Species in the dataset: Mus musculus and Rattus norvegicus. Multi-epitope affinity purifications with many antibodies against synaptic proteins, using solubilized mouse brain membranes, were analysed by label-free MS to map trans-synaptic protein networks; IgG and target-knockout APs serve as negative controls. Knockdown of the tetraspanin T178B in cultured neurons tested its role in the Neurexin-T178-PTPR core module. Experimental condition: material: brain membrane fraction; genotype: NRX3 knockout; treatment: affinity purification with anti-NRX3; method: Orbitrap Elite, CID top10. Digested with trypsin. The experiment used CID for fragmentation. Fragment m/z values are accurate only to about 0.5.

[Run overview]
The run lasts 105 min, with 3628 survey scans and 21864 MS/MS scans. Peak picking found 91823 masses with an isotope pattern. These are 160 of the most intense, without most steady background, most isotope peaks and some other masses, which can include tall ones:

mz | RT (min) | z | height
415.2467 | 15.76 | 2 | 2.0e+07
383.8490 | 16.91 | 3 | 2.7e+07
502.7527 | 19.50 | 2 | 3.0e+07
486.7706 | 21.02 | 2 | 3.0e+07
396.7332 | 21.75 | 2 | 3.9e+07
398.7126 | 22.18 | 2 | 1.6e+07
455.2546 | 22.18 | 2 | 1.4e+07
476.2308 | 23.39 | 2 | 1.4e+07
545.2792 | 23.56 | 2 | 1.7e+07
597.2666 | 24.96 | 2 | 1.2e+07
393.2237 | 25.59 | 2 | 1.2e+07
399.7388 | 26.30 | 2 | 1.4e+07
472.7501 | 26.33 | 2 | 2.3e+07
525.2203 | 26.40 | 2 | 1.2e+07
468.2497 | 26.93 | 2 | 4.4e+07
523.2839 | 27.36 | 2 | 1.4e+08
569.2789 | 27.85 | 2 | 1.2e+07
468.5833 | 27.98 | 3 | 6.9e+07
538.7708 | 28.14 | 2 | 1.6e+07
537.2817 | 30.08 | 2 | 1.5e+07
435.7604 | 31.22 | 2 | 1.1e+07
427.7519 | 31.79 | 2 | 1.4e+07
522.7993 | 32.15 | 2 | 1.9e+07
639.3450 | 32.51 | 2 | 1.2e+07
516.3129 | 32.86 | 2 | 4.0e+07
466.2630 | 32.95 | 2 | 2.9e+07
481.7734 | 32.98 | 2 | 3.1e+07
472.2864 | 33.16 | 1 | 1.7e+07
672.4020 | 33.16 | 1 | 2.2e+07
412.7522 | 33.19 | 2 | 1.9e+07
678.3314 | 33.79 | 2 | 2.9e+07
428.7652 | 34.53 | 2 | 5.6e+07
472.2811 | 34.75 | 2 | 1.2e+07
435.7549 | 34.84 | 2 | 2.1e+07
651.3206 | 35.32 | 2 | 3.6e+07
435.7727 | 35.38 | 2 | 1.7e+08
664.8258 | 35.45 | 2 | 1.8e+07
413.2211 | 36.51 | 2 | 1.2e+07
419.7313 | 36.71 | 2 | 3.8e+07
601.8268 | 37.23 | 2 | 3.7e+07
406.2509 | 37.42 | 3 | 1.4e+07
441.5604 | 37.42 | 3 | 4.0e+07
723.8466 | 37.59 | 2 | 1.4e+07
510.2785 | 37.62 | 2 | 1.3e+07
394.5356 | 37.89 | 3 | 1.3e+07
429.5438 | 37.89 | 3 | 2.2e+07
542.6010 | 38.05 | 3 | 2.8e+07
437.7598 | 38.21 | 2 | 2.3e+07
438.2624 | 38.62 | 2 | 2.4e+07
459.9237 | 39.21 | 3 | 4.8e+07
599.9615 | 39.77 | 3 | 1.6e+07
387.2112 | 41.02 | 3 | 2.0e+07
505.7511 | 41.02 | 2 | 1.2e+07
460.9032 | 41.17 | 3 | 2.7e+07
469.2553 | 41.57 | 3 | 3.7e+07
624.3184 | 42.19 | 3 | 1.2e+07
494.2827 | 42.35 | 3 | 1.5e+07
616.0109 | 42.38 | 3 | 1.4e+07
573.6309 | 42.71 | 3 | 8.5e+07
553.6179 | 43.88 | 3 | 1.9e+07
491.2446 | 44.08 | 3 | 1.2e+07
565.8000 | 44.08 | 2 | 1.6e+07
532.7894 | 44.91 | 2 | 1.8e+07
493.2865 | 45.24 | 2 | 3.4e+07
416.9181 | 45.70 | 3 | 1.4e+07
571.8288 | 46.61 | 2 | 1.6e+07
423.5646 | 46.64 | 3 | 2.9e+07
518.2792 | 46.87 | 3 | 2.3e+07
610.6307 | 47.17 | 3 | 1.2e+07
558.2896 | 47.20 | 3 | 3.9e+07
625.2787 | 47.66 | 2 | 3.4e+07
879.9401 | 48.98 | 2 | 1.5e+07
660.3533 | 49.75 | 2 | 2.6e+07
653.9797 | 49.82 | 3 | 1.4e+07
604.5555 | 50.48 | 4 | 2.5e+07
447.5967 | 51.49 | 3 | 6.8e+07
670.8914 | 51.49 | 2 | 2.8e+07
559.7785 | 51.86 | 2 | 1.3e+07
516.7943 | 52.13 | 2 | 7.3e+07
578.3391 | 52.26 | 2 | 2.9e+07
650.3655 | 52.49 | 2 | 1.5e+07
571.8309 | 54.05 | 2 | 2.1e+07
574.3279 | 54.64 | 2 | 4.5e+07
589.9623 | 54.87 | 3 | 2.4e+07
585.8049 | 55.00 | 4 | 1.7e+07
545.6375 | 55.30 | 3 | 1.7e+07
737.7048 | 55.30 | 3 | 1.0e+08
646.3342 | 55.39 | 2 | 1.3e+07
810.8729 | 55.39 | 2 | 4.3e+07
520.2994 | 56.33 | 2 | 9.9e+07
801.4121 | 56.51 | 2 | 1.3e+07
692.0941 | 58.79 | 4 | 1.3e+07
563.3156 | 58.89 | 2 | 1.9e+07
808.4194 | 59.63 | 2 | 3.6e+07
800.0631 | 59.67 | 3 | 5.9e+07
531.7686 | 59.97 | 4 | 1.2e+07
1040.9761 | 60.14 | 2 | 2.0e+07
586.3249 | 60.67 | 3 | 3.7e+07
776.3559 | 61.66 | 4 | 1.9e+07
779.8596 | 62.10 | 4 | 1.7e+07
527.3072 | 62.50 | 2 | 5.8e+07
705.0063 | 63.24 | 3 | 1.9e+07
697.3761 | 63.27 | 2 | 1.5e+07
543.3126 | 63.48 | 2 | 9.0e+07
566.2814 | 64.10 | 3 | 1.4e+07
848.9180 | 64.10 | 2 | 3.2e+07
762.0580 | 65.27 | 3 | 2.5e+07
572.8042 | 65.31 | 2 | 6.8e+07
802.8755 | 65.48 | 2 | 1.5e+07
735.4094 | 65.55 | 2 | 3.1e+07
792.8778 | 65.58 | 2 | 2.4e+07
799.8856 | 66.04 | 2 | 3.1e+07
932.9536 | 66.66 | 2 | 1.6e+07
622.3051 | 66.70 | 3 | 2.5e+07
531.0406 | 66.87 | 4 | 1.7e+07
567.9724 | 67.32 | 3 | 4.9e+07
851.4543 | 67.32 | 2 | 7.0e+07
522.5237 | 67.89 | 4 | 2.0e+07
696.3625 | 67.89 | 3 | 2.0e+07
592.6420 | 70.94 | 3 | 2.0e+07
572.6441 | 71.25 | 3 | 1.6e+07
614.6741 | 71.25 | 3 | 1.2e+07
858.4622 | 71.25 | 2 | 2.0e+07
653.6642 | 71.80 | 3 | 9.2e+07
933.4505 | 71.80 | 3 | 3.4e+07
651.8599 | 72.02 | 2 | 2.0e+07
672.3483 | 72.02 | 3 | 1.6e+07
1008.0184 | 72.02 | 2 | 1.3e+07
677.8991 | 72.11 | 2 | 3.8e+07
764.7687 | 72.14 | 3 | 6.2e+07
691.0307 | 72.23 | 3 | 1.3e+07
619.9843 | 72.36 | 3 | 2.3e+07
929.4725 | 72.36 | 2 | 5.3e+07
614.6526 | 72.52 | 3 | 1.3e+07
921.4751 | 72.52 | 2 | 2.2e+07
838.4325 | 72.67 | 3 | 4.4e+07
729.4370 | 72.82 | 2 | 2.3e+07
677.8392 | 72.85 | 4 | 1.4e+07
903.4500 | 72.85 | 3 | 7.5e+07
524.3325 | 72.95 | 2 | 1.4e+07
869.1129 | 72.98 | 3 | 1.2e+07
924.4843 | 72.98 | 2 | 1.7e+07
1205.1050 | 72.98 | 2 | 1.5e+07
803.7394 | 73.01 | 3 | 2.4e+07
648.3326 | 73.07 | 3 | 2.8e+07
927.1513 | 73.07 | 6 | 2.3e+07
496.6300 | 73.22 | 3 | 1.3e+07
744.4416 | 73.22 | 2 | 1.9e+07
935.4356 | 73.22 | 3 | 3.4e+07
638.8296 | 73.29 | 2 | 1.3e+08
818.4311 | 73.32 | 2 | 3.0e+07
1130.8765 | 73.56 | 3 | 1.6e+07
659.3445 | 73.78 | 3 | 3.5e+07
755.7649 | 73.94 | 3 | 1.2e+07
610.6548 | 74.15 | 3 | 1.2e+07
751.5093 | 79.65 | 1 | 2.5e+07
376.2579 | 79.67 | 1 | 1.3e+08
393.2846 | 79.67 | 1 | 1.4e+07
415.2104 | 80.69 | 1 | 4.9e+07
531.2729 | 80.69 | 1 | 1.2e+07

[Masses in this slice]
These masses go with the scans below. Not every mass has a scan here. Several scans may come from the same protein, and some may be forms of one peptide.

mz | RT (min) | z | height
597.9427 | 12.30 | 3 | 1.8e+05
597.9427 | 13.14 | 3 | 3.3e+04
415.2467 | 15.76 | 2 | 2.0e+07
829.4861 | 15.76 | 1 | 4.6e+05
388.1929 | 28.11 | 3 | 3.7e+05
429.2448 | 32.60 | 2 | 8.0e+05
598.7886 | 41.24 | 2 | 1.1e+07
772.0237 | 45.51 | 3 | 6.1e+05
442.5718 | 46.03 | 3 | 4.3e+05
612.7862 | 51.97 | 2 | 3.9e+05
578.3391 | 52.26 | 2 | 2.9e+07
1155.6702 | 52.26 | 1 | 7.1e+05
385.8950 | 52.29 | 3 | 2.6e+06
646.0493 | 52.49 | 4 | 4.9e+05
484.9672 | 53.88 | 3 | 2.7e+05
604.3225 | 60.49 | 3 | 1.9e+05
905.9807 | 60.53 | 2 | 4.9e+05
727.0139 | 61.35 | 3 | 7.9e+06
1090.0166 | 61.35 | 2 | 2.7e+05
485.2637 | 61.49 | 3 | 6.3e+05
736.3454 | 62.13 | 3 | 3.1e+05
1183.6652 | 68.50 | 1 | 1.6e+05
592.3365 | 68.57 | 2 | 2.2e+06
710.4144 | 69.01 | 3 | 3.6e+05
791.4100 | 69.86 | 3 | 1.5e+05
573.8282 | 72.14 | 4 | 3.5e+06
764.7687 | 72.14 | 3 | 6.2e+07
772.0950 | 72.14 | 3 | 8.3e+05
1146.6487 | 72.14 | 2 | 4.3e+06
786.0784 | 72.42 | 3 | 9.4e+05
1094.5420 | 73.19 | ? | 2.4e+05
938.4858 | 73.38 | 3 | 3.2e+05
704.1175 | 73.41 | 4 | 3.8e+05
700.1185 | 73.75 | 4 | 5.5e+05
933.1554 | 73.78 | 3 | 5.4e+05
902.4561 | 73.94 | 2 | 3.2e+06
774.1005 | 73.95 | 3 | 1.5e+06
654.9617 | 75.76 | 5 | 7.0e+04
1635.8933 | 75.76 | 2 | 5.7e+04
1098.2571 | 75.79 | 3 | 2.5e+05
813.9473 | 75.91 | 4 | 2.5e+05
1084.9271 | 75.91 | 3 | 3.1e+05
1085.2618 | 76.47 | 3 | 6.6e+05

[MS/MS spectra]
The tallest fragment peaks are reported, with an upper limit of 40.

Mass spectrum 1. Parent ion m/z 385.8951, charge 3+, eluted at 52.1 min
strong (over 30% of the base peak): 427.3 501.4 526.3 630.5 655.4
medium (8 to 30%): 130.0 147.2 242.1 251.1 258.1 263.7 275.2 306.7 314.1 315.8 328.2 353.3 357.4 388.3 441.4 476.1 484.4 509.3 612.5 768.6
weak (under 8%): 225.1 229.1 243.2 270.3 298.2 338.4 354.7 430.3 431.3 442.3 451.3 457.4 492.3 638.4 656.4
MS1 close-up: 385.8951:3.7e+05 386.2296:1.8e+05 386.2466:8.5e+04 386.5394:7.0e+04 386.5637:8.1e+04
Putative peptide: NQALVELLQK
ID confidence: firm, 99%
Alternatives: none found
Peak identities: y1 at 147.2, y2 at 275.2, y3 at 388.3, y4 at 501.4, y4^2 at 251.1, y5 at 630.5, y5^2 at 315.8, y8^2 at 457.4, b2 at 243.2, b3 at 314.1, b4 at 427.3, b5 at 526.3, b5^2 at 263.7, b6 at 655.4, b6^2 at 328.2, b7 at 768.6, b8^2 at 441.4, y2-NH3 at 258.1, y4-NH3 at 484.4, y5-H2O at 612.5, y5-H2O^2 at 306.7, b2-H2O at 225.1, b5-NH3 at 509.3, b6-NH3 at 638.4, b6 isotope at 656.4

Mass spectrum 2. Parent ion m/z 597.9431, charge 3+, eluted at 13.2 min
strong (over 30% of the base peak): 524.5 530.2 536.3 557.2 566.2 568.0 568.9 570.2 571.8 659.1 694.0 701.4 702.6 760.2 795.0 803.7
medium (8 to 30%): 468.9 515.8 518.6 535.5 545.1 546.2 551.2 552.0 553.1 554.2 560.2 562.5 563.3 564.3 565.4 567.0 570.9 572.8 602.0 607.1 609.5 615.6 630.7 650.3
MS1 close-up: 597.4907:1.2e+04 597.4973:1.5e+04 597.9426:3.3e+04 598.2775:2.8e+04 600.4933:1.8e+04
Putative peptide: no reliable match

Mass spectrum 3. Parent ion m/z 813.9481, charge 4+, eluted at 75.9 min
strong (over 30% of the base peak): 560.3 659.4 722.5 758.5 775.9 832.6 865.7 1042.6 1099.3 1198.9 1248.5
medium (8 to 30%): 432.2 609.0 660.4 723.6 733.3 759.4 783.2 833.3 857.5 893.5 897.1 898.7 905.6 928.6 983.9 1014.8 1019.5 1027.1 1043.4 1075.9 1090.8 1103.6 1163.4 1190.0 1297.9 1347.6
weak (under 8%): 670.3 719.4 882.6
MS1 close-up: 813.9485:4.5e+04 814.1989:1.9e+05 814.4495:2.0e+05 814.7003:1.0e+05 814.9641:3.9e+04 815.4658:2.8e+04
Putative peptide: unidentified

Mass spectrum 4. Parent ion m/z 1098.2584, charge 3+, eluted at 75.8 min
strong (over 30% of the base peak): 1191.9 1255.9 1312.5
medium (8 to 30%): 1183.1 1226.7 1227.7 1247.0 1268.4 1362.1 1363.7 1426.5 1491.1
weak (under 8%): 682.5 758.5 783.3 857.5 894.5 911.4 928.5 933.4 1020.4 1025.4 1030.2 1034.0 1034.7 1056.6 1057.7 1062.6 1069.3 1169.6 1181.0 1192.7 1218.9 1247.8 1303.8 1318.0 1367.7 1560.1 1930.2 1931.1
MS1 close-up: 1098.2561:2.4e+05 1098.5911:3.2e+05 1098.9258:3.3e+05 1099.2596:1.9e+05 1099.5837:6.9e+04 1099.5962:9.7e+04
Putative peptide: none found

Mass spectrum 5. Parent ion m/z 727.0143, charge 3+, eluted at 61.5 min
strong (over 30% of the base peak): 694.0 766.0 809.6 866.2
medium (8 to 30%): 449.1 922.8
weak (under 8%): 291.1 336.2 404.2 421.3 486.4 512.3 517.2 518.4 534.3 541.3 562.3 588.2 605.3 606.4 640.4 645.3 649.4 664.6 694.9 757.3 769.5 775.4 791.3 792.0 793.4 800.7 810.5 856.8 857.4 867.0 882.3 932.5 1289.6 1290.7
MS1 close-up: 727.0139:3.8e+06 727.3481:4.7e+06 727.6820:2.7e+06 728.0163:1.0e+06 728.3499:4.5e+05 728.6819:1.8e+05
Putative peptide: GMFLISSGPPEMYEVHAASR
ID confidence: firm, 99%
Alternatives: none found
Peak identities: y4 at 404.2, y5 at 541.3, y6 at 640.4, y7 at 769.5, y8 at 932.5, y11 at 1289.6, y11^2 at 645.3, y12^2 at 694.0, y14^2 at 766.0, y15^2 at 809.6, y16^2 at 866.2, y17^2 at 922.8, b3 at 336.2, b4 at 449.1, b5 at 562.3, b6 at 649.4, b8 at 793.4, b8-H2O at 775.4, y11 isotope at 1290.7

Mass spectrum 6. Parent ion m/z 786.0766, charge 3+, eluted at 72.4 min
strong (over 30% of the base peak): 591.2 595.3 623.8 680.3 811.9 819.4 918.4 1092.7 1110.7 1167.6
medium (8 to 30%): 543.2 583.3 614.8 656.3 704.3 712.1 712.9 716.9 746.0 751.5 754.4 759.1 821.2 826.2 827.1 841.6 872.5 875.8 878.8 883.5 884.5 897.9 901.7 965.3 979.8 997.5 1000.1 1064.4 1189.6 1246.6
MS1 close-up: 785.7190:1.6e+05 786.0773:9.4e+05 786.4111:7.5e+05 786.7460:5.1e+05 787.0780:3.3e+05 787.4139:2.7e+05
Putative peptide: EVEGLKDLLLGPC[Propionamide]VDLPMTSR
ID confidence: fair, 70%
Alternatives: anything else (speculative, 30%)
Peak identities: y5 at 591.2, y6 at 704.3, y7 at 819.4, y8 at 918.4, y10 at 1189.6, y10^2 at 595.3, y11 at 1246.6, y11^2 at 623.8, y12^2 at 680.3, y18^2 at 1000.1, y19^2 at 1064.4, b6 at 656.3, b10 at 1110.7, b11 at 1167.6, b15^2 at 827.1, b16^2 at 883.5, y11-H2O^2 at 614.8, b7-NH3 at 754.4, b9 or b18^2 at 997.5

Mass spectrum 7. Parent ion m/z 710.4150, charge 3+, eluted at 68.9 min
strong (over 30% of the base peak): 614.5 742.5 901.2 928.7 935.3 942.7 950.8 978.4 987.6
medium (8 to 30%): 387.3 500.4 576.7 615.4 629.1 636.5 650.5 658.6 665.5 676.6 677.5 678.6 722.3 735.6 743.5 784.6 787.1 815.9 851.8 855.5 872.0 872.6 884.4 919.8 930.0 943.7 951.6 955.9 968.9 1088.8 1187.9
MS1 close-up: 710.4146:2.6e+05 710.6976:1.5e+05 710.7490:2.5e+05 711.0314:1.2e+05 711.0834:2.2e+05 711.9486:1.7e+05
Putative peptide: IFTSLDKPSVVSLQNLIVR
ID confidence: firm, 99%
Alternatives: none found
Peak identities: y3 at 387.3, y4 at 500.4, y5 at 614.5, y6 at 742.5, y7 at 855.5, y8 at 942.7, y14^2 at 784.6, y17^2 at 935.3, b10 at 1088.8, b11 at 1187.9, b15^2 at 815.9, b16^2 at 872.0, b17^2 at 928.7, b18^2 at 978.4, b12-H2O^2 at 629.1, b17-H2O^2 at 919.8, y16^2 or b8-H2O at 884.4, y5 isotope at 615.4, y6 isotope at 743.5, y8 isotope at 943.7

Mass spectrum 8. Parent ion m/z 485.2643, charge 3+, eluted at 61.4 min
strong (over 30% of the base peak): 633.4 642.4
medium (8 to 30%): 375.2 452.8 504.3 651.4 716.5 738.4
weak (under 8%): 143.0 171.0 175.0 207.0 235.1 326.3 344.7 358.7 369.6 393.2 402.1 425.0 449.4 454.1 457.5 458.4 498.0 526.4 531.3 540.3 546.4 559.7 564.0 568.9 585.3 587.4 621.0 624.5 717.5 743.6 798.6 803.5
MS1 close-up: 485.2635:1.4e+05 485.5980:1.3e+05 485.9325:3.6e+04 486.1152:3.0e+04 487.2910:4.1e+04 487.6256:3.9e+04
Putative peptide: GLFRLESFESLR
ID confidence: firm, 99%
Alternatives: none found
Peak identities: y3 at 375.2, y4 at 504.3, y5 at 651.4, y5^2 at 326.3, y6 at 738.4, y6^2 at 369.6, y9^2 at 568.9, y10^2 at 642.4, b2 at 171.0, b5 at 587.4, b6 at 716.5, b6^2 at 358.7, b7 at 803.5, b9^2 at 540.3, b9-H2O^2 at 531.3, y10-H2O^2 or y5-H2O at 633.4, b6 isotope at 717.5

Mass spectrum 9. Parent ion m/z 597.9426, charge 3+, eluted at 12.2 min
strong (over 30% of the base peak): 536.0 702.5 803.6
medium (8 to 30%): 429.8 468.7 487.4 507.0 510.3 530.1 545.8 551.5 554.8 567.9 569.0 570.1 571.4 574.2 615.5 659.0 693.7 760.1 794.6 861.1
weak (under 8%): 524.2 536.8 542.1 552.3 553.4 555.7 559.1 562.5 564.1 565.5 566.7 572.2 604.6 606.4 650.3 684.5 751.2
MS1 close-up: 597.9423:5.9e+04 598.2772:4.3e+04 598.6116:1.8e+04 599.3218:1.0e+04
Putative peptide: ADSDSSQKDRN[Deamidated]GNQLR
ID confidence: fair, 70%
Alternatives: ADSDSSQKDRNGN[Deamidated]QLR (speculative, 5%); ADSDSSQKDRNGNQ[Deamidated]LR (speculative, 5%); anything else (speculative, 20%)
The site of the modification is ambiguous.
Peak identities, assuming the first: y7^2 at 429.8, y8^2 at 487.4, y9^2 at 551.5, y10^2 at 615.5, y11^2 at 659.0, y12^3 at 468.7, y13^2 at 760.1, y13^3 at 507.0, y14^2 at 803.6, y14^3 at 536.0, y15^2 at 861.1, b10^2 at 545.8, y12^2 or y6 at 702.5

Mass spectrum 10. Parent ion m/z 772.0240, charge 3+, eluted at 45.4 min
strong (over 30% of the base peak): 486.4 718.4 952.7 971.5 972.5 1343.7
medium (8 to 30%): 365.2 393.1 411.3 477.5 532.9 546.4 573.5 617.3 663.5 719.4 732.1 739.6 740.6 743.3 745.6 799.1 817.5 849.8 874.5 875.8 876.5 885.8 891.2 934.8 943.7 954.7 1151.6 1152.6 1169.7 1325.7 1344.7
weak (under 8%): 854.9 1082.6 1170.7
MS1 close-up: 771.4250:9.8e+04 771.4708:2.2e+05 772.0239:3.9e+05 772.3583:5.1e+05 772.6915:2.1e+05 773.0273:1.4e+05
Putative peptide: EPALPLDSDSGSC[Propionamide]PGVTANGEAR
ID confidence: tentative, 40%
Alternatives: anything else (tentative, 60%)
Peak identities: y5 at 546.4, y7 at 718.4, y8 at 817.5, y9 at 874.5, y10 at 971.5, y10^2 at 486.4, y11^2 at 573.5, y19^2 at 952.7, b4 at 411.3, b11 at 1082.6, b12 at 1169.7, b13 at 1343.7, b16^2 at 799.1, b17^2 at 849.8, y19-H2O^2 at 943.7, b11-H2O^2 at 532.9, b12-H2O at 1151.6, b13-H2O at 1325.7, b13-H2O^2 at 663.5, y6 or y12^2 at 617.3, y7 isotope at 719.4, y10 isotope at 972.5, b12-H2O isotope at 1152.6, b12 isotope at 1170.7, b13 isotope at 1344.7

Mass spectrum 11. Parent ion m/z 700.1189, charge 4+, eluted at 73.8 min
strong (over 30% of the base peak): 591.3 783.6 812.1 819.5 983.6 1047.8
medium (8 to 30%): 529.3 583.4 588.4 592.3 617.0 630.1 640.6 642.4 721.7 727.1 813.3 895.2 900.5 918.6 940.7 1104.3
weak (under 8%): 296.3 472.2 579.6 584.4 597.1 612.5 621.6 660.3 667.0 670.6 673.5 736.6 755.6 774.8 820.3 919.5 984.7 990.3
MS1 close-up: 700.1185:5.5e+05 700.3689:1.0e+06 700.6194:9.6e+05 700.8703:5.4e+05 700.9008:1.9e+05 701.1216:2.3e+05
Putative peptide: DALREVEGLKDLLLGPC[Carbamidomethyl]VDLPMTSR
ID confidence: good, 90%
Alternatives: none found
Peak identities: y5 at 591.3, y5^2 at 296.3, y7 at 819.5, y8 at 918.6, y10^2 at 588.4, y11^2 at 617.0, y12^2 at 673.5, y24^3 at 895.2, b9 at 983.6, b12^2 at 670.6, b13^2 at 727.1, b14^2 at 783.6, b15^2 at 812.1, b17^2 at 940.7, b18^2 at 990.3, b19^2 at 1047.8, b20^2 at 1104.3, b20^3 at 736.6, y8-H2O at 900.5, y5 isotope at 592.3, y8 isotope at 919.5, b9 isotope at 984.7

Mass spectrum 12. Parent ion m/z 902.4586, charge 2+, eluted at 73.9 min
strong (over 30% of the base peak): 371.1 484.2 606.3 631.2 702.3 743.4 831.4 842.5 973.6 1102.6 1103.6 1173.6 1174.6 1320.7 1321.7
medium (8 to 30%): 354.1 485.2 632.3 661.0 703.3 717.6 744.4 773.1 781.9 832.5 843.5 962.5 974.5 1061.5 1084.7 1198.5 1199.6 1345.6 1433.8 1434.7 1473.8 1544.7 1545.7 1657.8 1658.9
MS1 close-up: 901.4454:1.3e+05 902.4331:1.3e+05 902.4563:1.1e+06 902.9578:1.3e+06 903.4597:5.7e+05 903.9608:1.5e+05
Putative peptide: [Formyl]-NVELFAEMVHFQALK
ID confidence: good, 90%
Alternatives: none found
Peak identities: y5 at 606.3, y6 at 743.4, y7 at 842.5, y8 at 973.6, y9 at 1102.6, y10 at 1173.6, y11 at 1320.7, y11^2 at 661.0, y12 at 1433.8, y12^2 at 717.6, y13^2 at 781.9, b3 at 371.1, b4 at 484.2, b5 at 631.2, b6 at 702.3, b7 at 831.4, b8 at 962.5, b9 at 1061.5, b10 at 1198.5, b11 at 1345.6, b12 at 1473.8, b13 at 1544.7, b14 at 1657.8, y9-H2O at 1084.7, b3-NH3 at 354.1, b13^2 or y13-H2O^2 at 773.1, b4 isotope at 485.2, b5 isotope at 632.3, b6 isotope at 703.3, y6 isotope at 744.4, b7 isotope at 832.5, y7 isotope at 843.5, y8 isotope at 974.5, y9 isotope at 1103.6, y10 isotope at 1174.6, b10 isotope at 1199.6, y11 isotope at 1321.7, y12 isotope at 1434.7, b13 isotope at 1545.7, b14 isotope at 1658.9

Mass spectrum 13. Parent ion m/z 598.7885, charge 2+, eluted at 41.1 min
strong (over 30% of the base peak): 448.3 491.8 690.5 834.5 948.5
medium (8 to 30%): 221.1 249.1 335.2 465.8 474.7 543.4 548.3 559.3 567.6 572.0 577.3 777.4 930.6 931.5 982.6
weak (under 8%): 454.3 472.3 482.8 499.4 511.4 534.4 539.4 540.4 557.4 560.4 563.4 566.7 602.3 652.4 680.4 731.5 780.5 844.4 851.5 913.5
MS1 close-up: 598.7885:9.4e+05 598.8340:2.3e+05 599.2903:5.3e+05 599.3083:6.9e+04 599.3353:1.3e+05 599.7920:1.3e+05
Putative peptide: TFNGSIELC[Carbamidomethyl]R
ID confidence: firm, 99%
Alternatives: none found
Peak identities: y2 at 335.2, y3 at 448.3, y4 at 577.3, y5 at 690.5, y6 at 777.4, y7 at 834.5, y8 at 948.5, y8^2 at 474.7, y9^2 at 548.3, b2 at 249.1, y4-H2O at 559.3, y8-H2O at 930.6, y8-NH3 at 931.5, y8-H2O^2 at 465.8, y9-H2O^2 at 539.4, b6-H2O at 602.3, b7-H2O at 731.5, b8-H2O at 844.4, a2 at 221.1

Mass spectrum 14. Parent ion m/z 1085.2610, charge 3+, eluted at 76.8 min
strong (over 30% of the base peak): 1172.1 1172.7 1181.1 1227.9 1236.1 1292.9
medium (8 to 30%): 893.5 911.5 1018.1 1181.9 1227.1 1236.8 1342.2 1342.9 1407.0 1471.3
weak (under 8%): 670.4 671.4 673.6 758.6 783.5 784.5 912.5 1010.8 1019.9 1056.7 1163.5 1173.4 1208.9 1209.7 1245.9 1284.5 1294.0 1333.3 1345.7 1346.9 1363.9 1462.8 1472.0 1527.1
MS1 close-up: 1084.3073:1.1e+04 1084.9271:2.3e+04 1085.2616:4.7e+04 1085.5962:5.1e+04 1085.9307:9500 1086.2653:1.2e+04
Putative peptide: SPQEEVLQPLIN[Ammonia-loss]LYGLLHGLQAVVVQQER
ID confidence: speculative, 30%
Alternatives: anything else (fair, 70%)
Peak identities: y6 at 758.6, y9 at 1056.7, y12 at 1363.9, y18^2 at 1010.8, y21^2 at 1172.1, y22^2 at 1236.1, y23^2 at 1292.9, y24^2 at 1342.2, y25^2 at 1407.0, y26^2 at 1471.3, b6 at 670.4, b7 at 783.5, b8 at 911.5, y11-H2O at 1208.9, y12-H2O at 1345.7, y24-H2O^2 at 1333.3, y27-H2O^3 at 1018.1, b8-H2O at 893.5, y11 or y22-H2O^2 at 1227.1, b6 isotope at 671.4, b7 isotope at 784.5, b8 isotope at 912.5

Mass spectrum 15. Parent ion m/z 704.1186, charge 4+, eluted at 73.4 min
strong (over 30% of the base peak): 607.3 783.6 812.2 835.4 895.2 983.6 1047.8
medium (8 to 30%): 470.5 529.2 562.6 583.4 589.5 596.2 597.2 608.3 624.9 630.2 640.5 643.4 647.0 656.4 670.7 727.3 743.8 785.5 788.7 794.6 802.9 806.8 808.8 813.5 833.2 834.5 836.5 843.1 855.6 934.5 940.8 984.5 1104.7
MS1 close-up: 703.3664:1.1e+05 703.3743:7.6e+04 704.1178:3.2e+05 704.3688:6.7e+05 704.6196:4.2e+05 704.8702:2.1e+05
Against scan 11, this peptide measures about 16.00 Da heavier. The peaks in common include scan 11's b9, b12^2, b13^2, b14^2, b15^2, b17^2 and b19^2. Moved by the same mass, divided by the ion's charge: that scan's y5 to 607.3, y7 to 835.4, y8 to 934.5, y11^2 to 624.9.
Putative peptide: DALREVEGLKDLLLGPC[Carbamidomethyl]VDLPM[Oxidation]TSR
ID confidence: firm, 99%
Alternatives: none found
Peak identities: y5 at 607.3, y7 at 835.4, y8 at 934.5, y11^2 at 624.9, y14^2 at 794.6, b7 at 813.5, b9 at 983.6, b12^2 at 670.7, b13^2 at 727.3, b14^2 at 783.6, b15^2 at 812.2, b17^2 at 940.8, b19^2 at 1047.8, a6 at 656.4, a7 or y14-H2O^2 at 785.5, y5 isotope at 608.3, y7 isotope at 836.5, b9 isotope at 984.5

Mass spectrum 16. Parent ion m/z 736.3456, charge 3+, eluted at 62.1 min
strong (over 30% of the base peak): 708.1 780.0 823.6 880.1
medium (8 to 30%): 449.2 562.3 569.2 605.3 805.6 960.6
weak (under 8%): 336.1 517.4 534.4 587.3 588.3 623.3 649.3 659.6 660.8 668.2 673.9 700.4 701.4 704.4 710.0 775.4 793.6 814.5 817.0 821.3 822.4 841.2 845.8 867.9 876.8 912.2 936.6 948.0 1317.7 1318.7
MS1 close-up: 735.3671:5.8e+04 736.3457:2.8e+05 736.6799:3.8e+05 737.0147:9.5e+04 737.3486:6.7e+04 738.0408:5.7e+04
Putative peptide: GMFLISSGPPEMYEVHAAS[Formyl]R
ID confidence: speculative, 35%
Alternatives: anything else (fair, 65%)
Peak identities: y5 at 569.2, y8 at 960.6, y11 at 1317.7, y12^2 at 708.1, y14^2 at 780.0, y15^2 at 823.6, y16^2 at 880.1, y17^2 at 936.6, b3 at 336.1, b4 at 449.2, b5 at 562.3, b6 at 649.3, y15-H2O^2 at 814.5, b8-H2O at 775.4

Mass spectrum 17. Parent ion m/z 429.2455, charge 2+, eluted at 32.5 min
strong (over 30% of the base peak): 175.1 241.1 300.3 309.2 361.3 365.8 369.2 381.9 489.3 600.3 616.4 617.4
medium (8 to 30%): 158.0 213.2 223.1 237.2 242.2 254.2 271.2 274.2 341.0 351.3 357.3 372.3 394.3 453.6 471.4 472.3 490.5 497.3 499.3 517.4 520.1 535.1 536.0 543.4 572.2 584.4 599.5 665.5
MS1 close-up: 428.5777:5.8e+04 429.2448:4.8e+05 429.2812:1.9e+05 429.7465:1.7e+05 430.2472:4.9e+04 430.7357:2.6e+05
Putative peptide: [Formyl]-VIQQSVR
ID confidence: good, 85%
Alternatives: anything else (speculative, 15%)
Peak identities: y1 at 175.1, y2 at 274.2, y3 at 361.3, y4 at 489.3, y5 at 617.4, y5^2 at 309.2, y6^2 at 365.8, b2 at 241.1, b3 at 369.2, b4 at 497.3, b5 at 584.4, b2-H2O at 223.1, b3-H2O at 351.3, b6-H2O at 665.5, a2 at 213.2, y4 isotope at 490.5

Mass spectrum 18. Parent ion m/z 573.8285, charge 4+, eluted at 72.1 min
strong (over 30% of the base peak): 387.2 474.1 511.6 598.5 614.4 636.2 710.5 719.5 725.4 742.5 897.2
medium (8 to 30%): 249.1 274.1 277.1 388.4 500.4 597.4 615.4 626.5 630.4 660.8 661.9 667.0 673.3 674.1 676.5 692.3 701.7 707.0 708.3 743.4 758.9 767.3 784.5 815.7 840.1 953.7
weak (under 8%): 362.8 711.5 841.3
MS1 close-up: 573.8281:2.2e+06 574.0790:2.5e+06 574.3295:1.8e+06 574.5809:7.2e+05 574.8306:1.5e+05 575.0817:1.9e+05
Against scan 7, this peptide measures about 163.06 Da heavier. Shared peaks include that scan's y3, y4, y5, y6 and y14^2. Shifted by that mass, divided by the ion's charge: scan 7's b15^2 to 897.2 (b16^2 here), b16^2 to 953.7 (b17^2 here).
Putative peptide: YIFTSLDKPSVVSLQNLIVR
ID confidence: firm, 99%
Alternatives: none found
Peak identities: y2 at 274.1, y3 at 387.2, y4 at 500.4, y5 at 614.4, y6 at 742.5, y14^2 at 784.5, b2 at 277.1, b6 at 725.4, b11^2 at 626.5, b13^2 at 719.5, b15^2 at 840.1, b16^2 at 897.2, b17^2 at 953.7, y5-NH3 at 597.4, y6-H2O^2 at 362.8, a2 at 249.1, b12-H2O^2 or y18-H2O^3 at 667.0, y19^3 or b13-H2O^2 at 710.5, y3 isotope at 388.4, y5 isotope at 615.4, y6 isotope at 743.4

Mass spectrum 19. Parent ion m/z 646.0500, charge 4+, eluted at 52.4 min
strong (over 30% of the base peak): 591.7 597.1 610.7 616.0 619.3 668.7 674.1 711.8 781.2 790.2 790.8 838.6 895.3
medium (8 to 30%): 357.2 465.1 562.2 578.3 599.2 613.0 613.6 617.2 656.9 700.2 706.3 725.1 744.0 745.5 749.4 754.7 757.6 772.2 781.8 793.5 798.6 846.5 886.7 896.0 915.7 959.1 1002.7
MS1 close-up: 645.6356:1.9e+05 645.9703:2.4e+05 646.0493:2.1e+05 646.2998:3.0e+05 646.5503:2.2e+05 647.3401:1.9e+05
Putative peptide: GM[Oxidation]FLISSGPPEMYEVHAASRDDR
ID confidence: fair, 75%
Alternatives: GMFLISSGPPEM[Oxidation]YEVHAASRDDR (speculative, 15%)
The site of the modification is ambiguous.
Peak identities, assuming the first: y14^2 at 838.6, y15^3 at 591.7, y16^2 at 915.7, y16^3 at 610.7, y17^2 at 959.1, y18^2 at 1002.7, y18^3 at 668.7, b4 at 465.1, b5 at 578.3, y7 or y13^2 at 790.2

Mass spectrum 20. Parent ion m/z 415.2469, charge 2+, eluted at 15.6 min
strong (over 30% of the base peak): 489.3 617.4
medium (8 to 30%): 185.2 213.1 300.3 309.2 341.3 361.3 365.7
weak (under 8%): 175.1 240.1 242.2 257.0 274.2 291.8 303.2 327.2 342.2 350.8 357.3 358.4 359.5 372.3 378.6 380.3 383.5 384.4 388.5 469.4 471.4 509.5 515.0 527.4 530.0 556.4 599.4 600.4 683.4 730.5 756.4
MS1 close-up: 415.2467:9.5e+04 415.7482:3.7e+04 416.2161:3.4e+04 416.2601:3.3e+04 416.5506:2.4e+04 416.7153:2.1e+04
Compared with scan 17, the neutral mass is about 28.00 Da lighter. The peaks in common include that scan's y1, y2, y3, y4, y5, y5^2 and y6^2. Shifted by that mass: scan 17's b2 to 213.1, b3 to 341.3, b4 to 469.4, b5 to 556.4.
Putative peptide: VIQQSVR
ID confidence: firm, 99%
Alternatives: none found
Peak identities: y1 at 175.1, y2 at 274.2, y3 at 361.3, y4 at 489.3, y5 at 617.4, y5^2 at 309.2, y6 at 730.5, y6^2 at 365.7, b2 at 213.1, b3 at 341.3, b4 at 469.4, b5 at 556.4, y4-H2O at 471.4, y5-H2O at 599.4, y5-NH3 at 600.4, y5-H2O^2 at 300.3, a2 at 185.2

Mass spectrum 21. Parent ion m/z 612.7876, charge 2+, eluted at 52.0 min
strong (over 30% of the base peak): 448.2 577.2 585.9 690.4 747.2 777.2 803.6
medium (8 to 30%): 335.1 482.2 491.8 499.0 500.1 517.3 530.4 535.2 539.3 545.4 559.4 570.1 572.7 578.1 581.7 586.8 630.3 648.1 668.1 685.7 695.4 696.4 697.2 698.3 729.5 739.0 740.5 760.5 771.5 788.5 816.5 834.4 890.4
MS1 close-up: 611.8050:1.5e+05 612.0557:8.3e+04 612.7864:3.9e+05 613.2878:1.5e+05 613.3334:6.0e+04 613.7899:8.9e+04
Against scan 13, the neutral mass is about 28.00 Da heavier. Shared peaks include scan 13's y2, y4, y5 and y7.
Putative peptide: [Formyl]-TFNGSIELC[Carbamidomethyl]R
ID confidence: good, 85%
Alternatives: anything else (speculative, 15%)
Peak identities: y2 at 335.1, y4 at 577.2, y5 at 690.4, y7 at 834.4, b5 at 535.2, b6 at 648.1, b8 at 890.4, b5-H2O at 517.3, b6-H2O at 630.3, y3 or b4 at 448.2, y6 or b7 at 777.2, y4 isotope at 578.1

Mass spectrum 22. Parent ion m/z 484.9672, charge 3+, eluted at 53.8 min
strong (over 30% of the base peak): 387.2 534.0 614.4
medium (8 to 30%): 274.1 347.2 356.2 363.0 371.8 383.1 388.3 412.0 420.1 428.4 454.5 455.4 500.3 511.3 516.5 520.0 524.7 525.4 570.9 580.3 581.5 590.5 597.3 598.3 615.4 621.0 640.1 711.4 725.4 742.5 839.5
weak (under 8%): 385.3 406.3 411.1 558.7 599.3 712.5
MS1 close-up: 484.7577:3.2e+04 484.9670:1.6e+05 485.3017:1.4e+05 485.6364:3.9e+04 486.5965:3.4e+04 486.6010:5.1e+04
Against scan 7, this peptide measures about 676.34 Da lighter. The peaks in common include scan 7's y3, y4, y5 and y6. Moved by the same mass, divided by the ion's charge: that scan's b11 to 511.3 (b5 here), b16^2 to 534.0 (b10^2 here), b17^2 to 590.5 (b11^2 here), b18^2 to 640.1 (b12^2 here).
Putative peptide: KPSVVSLQNLIVR
ID confidence: firm, 99%
Alternatives: none found
Peak identities: y2 at 274.1, y3 at 387.2, y4 at 500.3, y5 at 614.4, y6 at 742.5, y6^2 at 371.8, y7^2 at 428.4, y10^2 at 570.9, b5 at 511.3, b6 at 598.3, b7 at 711.4, b7^2 at 356.2, b8 at 839.5, b10^2 at 534.0, b11^2 at 590.5, b12^2 at 640.1, y5-NH3 at 597.3, y6-NH3 at 725.4, b6-H2O at 580.3, b7-H2O^2 at 347.2, y3 isotope at 388.3, b6 isotope at 599.3, y5 isotope at 615.4, b7 isotope at 712.5

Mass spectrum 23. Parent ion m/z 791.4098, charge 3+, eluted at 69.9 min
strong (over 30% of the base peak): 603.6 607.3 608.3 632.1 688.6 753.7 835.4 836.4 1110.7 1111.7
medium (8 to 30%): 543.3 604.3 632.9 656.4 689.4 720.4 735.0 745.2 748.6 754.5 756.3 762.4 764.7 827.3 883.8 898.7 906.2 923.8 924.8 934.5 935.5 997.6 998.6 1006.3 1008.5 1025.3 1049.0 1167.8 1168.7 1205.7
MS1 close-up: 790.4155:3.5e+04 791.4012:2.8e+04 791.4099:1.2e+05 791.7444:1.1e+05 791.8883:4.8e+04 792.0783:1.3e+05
Against scan 15, the neutral mass is about 441.24 Da lighter. Shared peaks include that scan's y5, y7 and y8. Moved by the same mass, divided by the ion's charge: that scan's b19^2 to 827.3 (b15^2 here).
Putative peptide: EVEGLKDLLLGPC[Propionamide]VDLPM[Oxidation]TSR
ID confidence: good, 85%
Alternatives: anything else (speculative, 15%)
Peak identities: y5 at 607.3, y6 at 720.4, y7 at 835.4, y8 at 934.5, y10 at 1205.7, y10^2 at 603.6, y11^2 at 632.1, y12^2 at 688.6, y13^2 at 745.2, y20^3 at 748.6, b6 at 656.4, b9 at 997.6, b10 at 1110.7, b11 at 1167.8, b15^2 at 827.3, b16^2 at 883.8, y7 isotope at 836.4, y8 isotope at 935.5, b10 isotope at 1111.7

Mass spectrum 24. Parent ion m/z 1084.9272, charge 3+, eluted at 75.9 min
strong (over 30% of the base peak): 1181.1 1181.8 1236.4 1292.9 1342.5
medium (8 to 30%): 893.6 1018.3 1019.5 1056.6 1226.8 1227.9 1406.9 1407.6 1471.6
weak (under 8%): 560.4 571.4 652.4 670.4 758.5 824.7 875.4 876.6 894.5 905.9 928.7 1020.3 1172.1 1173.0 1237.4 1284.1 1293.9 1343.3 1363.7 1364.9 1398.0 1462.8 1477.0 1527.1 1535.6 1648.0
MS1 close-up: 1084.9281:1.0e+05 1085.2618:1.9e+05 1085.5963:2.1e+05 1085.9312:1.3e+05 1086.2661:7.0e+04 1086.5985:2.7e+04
Putative peptide: no peptide assigned

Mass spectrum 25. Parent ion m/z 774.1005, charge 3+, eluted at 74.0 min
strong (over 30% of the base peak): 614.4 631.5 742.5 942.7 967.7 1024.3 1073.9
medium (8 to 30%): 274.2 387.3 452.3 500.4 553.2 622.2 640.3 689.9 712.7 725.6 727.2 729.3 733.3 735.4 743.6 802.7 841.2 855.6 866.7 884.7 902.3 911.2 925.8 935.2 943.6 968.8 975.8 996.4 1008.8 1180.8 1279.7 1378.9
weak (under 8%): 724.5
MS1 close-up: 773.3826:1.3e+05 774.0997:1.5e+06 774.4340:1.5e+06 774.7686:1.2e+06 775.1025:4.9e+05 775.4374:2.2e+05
Relative to scan 18, this peptide measures about 27.99 Da heavier. Shared peaks include scan 18's y2, y3, y4, y5 and y6. Moved by the same mass, divided by the ion's charge: scan 18's b13^2 to 733.3, b16^2 to 911.2, b17^2 to 967.7.
Putative peptide: [Formyl]-YIFTSLDKPSVVSLQNLIVR
ID confidence: good, 85%
Alternatives: anything else (speculative, 15%)
Peak identities: y2 at 274.2, y3 at 387.3, y4 at 500.4, y5 at 614.4, y6 at 742.5, y7 at 855.6, y8 at 942.7, y13^2 at 727.2, y15^2 at 841.2, y16^2 at 884.7, y17^2 at 935.2, y18^2 at 1008.8, b3 at 452.3, b4 at 553.2, b5 at 640.3, b8 at 996.4, b10 at 1180.8, b11 at 1279.7, b12 at 1378.9, b12^2 at 689.9, b13^2 at 733.3, b16^2 at 911.2, b17^2 at 967.7, b18^2 at 1024.3, b19^2 at 1073.9, b6-H2O at 735.4, b11-H2O^2 at 631.5, y6 isotope at 743.6, y8 isotope at 943.6

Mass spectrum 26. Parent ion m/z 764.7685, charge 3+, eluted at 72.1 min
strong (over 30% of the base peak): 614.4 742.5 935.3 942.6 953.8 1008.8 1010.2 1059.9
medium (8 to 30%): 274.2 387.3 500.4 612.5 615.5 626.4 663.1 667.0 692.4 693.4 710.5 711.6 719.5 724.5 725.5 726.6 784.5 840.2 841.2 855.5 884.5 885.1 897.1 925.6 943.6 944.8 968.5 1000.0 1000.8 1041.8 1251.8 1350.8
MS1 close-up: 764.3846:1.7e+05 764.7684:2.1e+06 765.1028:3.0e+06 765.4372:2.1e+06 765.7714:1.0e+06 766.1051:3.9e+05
Same neutral mass as scan 18, in a different charge state and at about the same time. The peaks in common include scan 18's b16^2, b17^2, y2, y3, y4, y5, y6 and y14^2.
Putative peptide: YIFTSLDKPSVVSLQNLIVR
ID confidence: firm, 99%
Alternatives: none found
Peak identities: y2 at 274.2, y3 at 387.3, y4 at 500.4, y5 at 614.4, y6 at 742.5, y7 at 855.5, y8 at 942.6, y9 at 1041.8, y12^2 at 663.1, y14^2 at 784.5, y16^2 at 884.5, y17^2 at 935.3, y18^2 at 1008.8, b8 at 968.5, b11 at 1251.8, b11^2 at 626.4, b12 at 1350.8, b13^2 at 719.5, b15^2 at 840.2, b16^2 at 897.1, b17^2 at 953.8, b18^2 at 1010.2, b19^2 at 1059.9, y6-H2O at 724.5, y8-NH3 at 925.6, b12-H2O^2 or y18-H2O^3 at 667.0, b13-H2O^2 or y19^3 at 710.5, b6 or y6-NH3 at 725.5, y5 isotope at 615.5, y8 isotope at 943.6

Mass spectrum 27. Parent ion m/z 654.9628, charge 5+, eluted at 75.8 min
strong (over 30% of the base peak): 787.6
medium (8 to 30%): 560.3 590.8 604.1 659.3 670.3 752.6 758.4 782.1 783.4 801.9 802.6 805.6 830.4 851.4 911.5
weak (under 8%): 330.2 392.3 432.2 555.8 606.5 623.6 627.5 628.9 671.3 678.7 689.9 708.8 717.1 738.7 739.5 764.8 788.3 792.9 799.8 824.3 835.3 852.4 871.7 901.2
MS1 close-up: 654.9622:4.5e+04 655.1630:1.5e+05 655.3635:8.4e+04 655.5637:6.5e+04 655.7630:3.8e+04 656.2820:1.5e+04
Putative peptide: SPQEEVLQPLINLYGLLHGLQAVVVQQER
ID confidence: good, 90%
Alternatives: none found
Peak identities: y3 at 432.2, y4 at 560.3, y5 at 659.3, y5^2 at 330.2, y6 at 758.4, y16^3 at 604.1, y21^3 at 787.6, y22^3 at 830.4, b6 at 670.3, b7 at 783.4, b8 at 911.5, b6 isotope at 671.3

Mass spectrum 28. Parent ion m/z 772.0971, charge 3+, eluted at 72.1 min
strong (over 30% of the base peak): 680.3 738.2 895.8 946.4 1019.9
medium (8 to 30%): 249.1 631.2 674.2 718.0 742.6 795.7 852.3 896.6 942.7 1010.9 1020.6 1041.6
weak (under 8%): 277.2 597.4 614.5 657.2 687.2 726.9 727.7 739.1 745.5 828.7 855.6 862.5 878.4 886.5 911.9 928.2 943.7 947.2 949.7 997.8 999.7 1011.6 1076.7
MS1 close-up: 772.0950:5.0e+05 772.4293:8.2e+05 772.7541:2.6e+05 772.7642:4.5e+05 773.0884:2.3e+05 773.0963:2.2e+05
Against scan 18, the neutral mass is about 21.98 Da heavier. Recurring here: that scan's b2 and y6. Shifted by that mass, divided by the ion's charge: that scan's y14^2 to 795.7.
Putative peptide: YIFTSLDKPSVVSLQNLIVR plus a sodium ion in place of a proton (+21.982 Da), site not determined
ID confidence: good, 90%
Alternatives: none found
Peak identities: y6 at 742.6, y7 at 855.6, y8 at 942.7, y9 at 1041.6, y13^2 at 726.9, y14^2 at 795.7, y15^2 at 852.3, y16^2 at 895.8, y17^2 at 946.4, y17^3 at 631.2, y18^2 at 1019.9, y18^3 at 680.3, b2 at 277.2, b7 at 862.5, b12^2 at 687.2, y18-H2O^2 at 1010.9, y18-H2O^3 at 674.2, a2 at 249.1, y13-H2O^2 or y19^3 at 718.0, y8 isotope at 943.7

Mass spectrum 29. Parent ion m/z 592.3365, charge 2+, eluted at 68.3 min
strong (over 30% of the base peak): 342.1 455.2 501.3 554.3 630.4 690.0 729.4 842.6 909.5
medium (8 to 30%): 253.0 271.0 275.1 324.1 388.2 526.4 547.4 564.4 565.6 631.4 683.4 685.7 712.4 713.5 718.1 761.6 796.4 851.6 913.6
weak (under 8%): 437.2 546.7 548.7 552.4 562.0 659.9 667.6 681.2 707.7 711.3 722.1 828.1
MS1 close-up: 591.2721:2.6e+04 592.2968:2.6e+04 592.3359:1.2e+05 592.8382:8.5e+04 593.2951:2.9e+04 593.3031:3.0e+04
Against scan 1, this peptide measures about 27.99 Da heavier. The peaks in common include scan 1's y2, y3, y4 and y5. Moved by the same mass: scan 1's b2 to 271.0, b3 to 342.1, b4 to 455.2, b5 to 554.3, b6 to 683.4.
Putative peptide: [Formyl]-NQALVELLQK
ID confidence: good, 90%
Alternatives: none found
Peak identities: y2 at 275.1, y3 at 388.2, y4 at 501.3, y5 at 630.4, y6 at 729.4, y7 at 842.6, y8 at 913.6, b2 at 271.0, b3 at 342.1, b4 at 455.2, b5 at 554.3, b6 at 683.4, b7 at 796.4, b8 at 909.5, y6-H2O at 711.3, y6-NH3 at 712.4, b2-H2O at 253.0, b3-H2O at 324.1, b4-H2O at 437.2, y5 isotope at 631.4

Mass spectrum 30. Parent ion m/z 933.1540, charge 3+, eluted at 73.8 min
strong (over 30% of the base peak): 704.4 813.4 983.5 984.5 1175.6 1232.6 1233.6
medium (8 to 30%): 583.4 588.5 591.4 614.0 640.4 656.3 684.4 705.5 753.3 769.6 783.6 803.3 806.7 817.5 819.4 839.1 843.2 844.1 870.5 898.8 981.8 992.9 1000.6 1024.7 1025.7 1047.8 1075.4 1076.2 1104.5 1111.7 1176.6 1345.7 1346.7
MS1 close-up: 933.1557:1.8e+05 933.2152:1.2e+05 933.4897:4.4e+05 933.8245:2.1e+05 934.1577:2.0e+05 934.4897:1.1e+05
Same neutral mass as scan 11, at another charge and at about the same time. The peaks in common include scan 11's b9, b14^2, b19^2, b20^2, y5, y7 and y10^2.
Putative peptide: DALREVEGLKDLLLGPC[Carbamidomethyl]VDLPMTSR
ID confidence: firm, 99%
Alternatives: none found
Peak identities: y5 at 591.4, y6 at 704.4, y7 at 819.4, y10 at 1175.6, y10^2 at 588.5, y11 at 1232.6, y12 at 1345.7, y15^2 at 844.1, b6 at 684.4, b7 at 813.4, b8 at 870.5, b9 at 983.5, b10 at 1111.7, b11^2 at 614.0, b14^2 at 783.6, b19^2 at 1047.8, b20^2 at 1104.5, y6 isotope at 705.5, b9 isotope at 984.5, y10 isotope at 1176.6, y11 isotope at 1233.6, y12 isotope at 1346.7

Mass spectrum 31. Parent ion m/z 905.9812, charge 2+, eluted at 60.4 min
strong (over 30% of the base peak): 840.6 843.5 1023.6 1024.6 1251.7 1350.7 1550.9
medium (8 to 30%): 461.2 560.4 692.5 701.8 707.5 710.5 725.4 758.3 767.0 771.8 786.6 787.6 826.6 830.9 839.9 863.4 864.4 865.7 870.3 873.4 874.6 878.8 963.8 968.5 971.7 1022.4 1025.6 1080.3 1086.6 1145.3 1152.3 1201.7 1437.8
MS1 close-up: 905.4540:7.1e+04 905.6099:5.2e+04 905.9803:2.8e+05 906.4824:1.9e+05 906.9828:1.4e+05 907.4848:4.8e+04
Relative to scan 26, the neutral mass is about 481.34 Da lighter. Shared peaks include that scan's b8, b11 and b12. Shifted by that mass: scan 26's y8 to 461.2 (y4 here), y9 to 560.4 (y5 here).
Putative peptide: YIFTSLDKPSVVSLQN
ID confidence: firm, 99%
Alternatives: none found
Peak identities: y4 at 461.2, y5 at 560.4, y8 at 843.5, y9 at 971.7, y10 at 1086.6, b6 at 725.4, b8 at 968.5, b11 at 1251.7, b12 at 1350.7, b13 at 1437.8, b14 at 1550.9, b6-H2O at 707.5

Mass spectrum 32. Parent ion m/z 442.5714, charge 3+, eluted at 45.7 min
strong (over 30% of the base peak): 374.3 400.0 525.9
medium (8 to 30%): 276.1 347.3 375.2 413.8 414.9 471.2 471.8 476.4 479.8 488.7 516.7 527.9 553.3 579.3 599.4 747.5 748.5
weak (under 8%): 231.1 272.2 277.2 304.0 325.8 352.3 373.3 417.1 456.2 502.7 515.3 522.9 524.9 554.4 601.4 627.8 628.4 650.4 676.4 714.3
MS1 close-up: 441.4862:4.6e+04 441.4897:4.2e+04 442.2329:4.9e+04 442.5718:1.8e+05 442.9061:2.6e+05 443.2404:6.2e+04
Putative peptide: AGFVGM[Oxidation]PPPALPR
ID confidence: firm, 99%
Alternatives: none found
Peak identities: y2 at 272.2, y4 at 456.2, y5 at 553.3, y6 at 650.4, y6^2 at 325.8, y7 at 747.5, y7^2 at 374.3, y9^2 at 476.4, y10^2 at 525.9, y11^2 at 599.4, y12^2 at 627.8, b3 at 276.1, b6 at 579.3, b7 at 676.4, b10^2 at 471.2, b11^2 at 527.9, y5 isotope at 554.4, y7 isotope at 748.5

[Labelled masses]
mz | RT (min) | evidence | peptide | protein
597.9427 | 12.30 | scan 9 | ADSDSSQKDRN[Deamidated]GNQLR (site uncertain) | Arhgef2
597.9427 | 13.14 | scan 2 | unassigned | -
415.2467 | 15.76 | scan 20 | VIQQSVR | Arhgef2
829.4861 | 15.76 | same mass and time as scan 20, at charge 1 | VIQQSVR | Arhgef2
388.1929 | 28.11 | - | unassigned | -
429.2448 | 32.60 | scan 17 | [Formyl]-VIQQSVR | Arhgef2
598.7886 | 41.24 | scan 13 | TFNGSIELC[Carbamidomethyl]R | Arhgef2
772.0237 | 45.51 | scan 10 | EPALPLDSDSGSC[Propionamide]PGVTANGEAR (only a guess) | Arhgef2, if the peptide is right
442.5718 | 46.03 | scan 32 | AGFVGM[Oxidation]PPPALPR | Arhgef2
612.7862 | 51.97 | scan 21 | [Formyl]-TFNGSIELC[Carbamidomethyl]R | Arhgef2
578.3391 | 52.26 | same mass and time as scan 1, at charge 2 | NQALVELLQK | Arhgef2
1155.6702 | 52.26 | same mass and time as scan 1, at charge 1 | NQALVELLQK | Arhgef2
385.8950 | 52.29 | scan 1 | NQALVELLQK | Arhgef2
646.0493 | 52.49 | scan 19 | GM[Oxidation]FLISSGPPEMYEVHAASRDDR (site uncertain) | Arhgef2
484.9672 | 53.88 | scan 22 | KPSVVSLQNLIVR | Arhgef2
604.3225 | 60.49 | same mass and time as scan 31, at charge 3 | YIFTSLDKPSVVSLQN | Arhgef2
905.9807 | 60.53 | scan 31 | YIFTSLDKPSVVSLQN | Arhgef2
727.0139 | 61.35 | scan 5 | GMFLISSGPPEMYEVHAASR | Arhgef2
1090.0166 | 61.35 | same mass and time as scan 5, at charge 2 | GMFLISSGPPEMYEVHAASR | Arhgef2
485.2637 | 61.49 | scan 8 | GLFRLESFESLR | Arhgef2
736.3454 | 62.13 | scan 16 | GMFLISSGPPEMYEVHAAS[Formyl]R (only a guess) | Arhgef2, if the peptide is right
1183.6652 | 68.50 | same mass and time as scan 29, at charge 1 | [Formyl]-NQALVELLQK | Arhgef2
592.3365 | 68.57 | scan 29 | [Formyl]-NQALVELLQK | Arhgef2
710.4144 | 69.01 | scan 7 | IFTSLDKPSVVSLQNLIVR | Arhgef2
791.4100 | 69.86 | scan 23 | EVEGLKDLLLGPC[Propionamide]VDLPM[Oxidation]TSR | Arhgef2
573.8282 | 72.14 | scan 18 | YIFTSLDKPSVVSLQNLIVR | Arhgef2
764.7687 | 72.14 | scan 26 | YIFTSLDKPSVVSLQNLIVR | Arhgef2
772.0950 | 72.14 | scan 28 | YIFTSLDKPSVVSLQNLIVR with a sodium ion in place of a proton (+21.982 Da); the site is not settled | Arhgef2
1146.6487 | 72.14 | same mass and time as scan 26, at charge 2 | YIFTSLDKPSVVSLQNLIVR | Arhgef2
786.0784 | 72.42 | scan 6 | EVEGLKDLLLGPC[Propionamide]VDLPMTSR (uncertain) | Arhgef2, if the peptide is right
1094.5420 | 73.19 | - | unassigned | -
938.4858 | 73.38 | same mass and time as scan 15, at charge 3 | DALREVEGLKDLLLGPC[Carbamidomethyl]VDLPM[Oxidation]TSR | Arhgef2
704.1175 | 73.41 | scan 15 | DALREVEGLKDLLLGPC[Carbamidomethyl]VDLPM[Oxidation]TSR | Arhgef2
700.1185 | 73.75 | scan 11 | DALREVEGLKDLLLGPC[Carbamidomethyl]VDLPMTSR | Arhgef2
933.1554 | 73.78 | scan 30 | DALREVEGLKDLLLGPC[Carbamidomethyl]VDLPMTSR | Arhgef2
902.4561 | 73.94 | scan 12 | [Formyl]-NVELFAEMVHFQALK | Arhgef2
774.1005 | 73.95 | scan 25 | [Formyl]-YIFTSLDKPSVVSLQNLIVR | Arhgef2
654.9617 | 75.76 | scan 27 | SPQEEVLQPLINLYGLLHGLQAVVVQQER | Arhgef2
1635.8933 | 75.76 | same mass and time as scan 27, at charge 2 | SPQEEVLQPLINLYGLLHGLQAVVVQQER | Arhgef2
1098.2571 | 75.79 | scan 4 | unassigned | -
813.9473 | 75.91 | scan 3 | unassigned | -
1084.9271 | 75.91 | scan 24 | unassigned | -
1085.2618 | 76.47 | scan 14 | SPQEEVLQPLIN[Ammonia-loss]LYGLLHGLQAVVVQQER (only a guess) | Arhgef2, if the peptide is right

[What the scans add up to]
- Scans 1, 5, 7, 8, 9, 11, 12, 13, 15, 17, 18, 19, 20, 21, 22, 23, 25, 26, 27, 28, 29, 30, 31 and 32: 16 peptides of Rho guanine nucleotide exchange factor 2 (Arhgef2, Q60875, Mus musculus). These scans cover residues 511-530, 538-560, 566-572, 602-651, 658-682 and 706-760 of its 985 residues. Scans 6, 10, 14 and 16 may belong here too.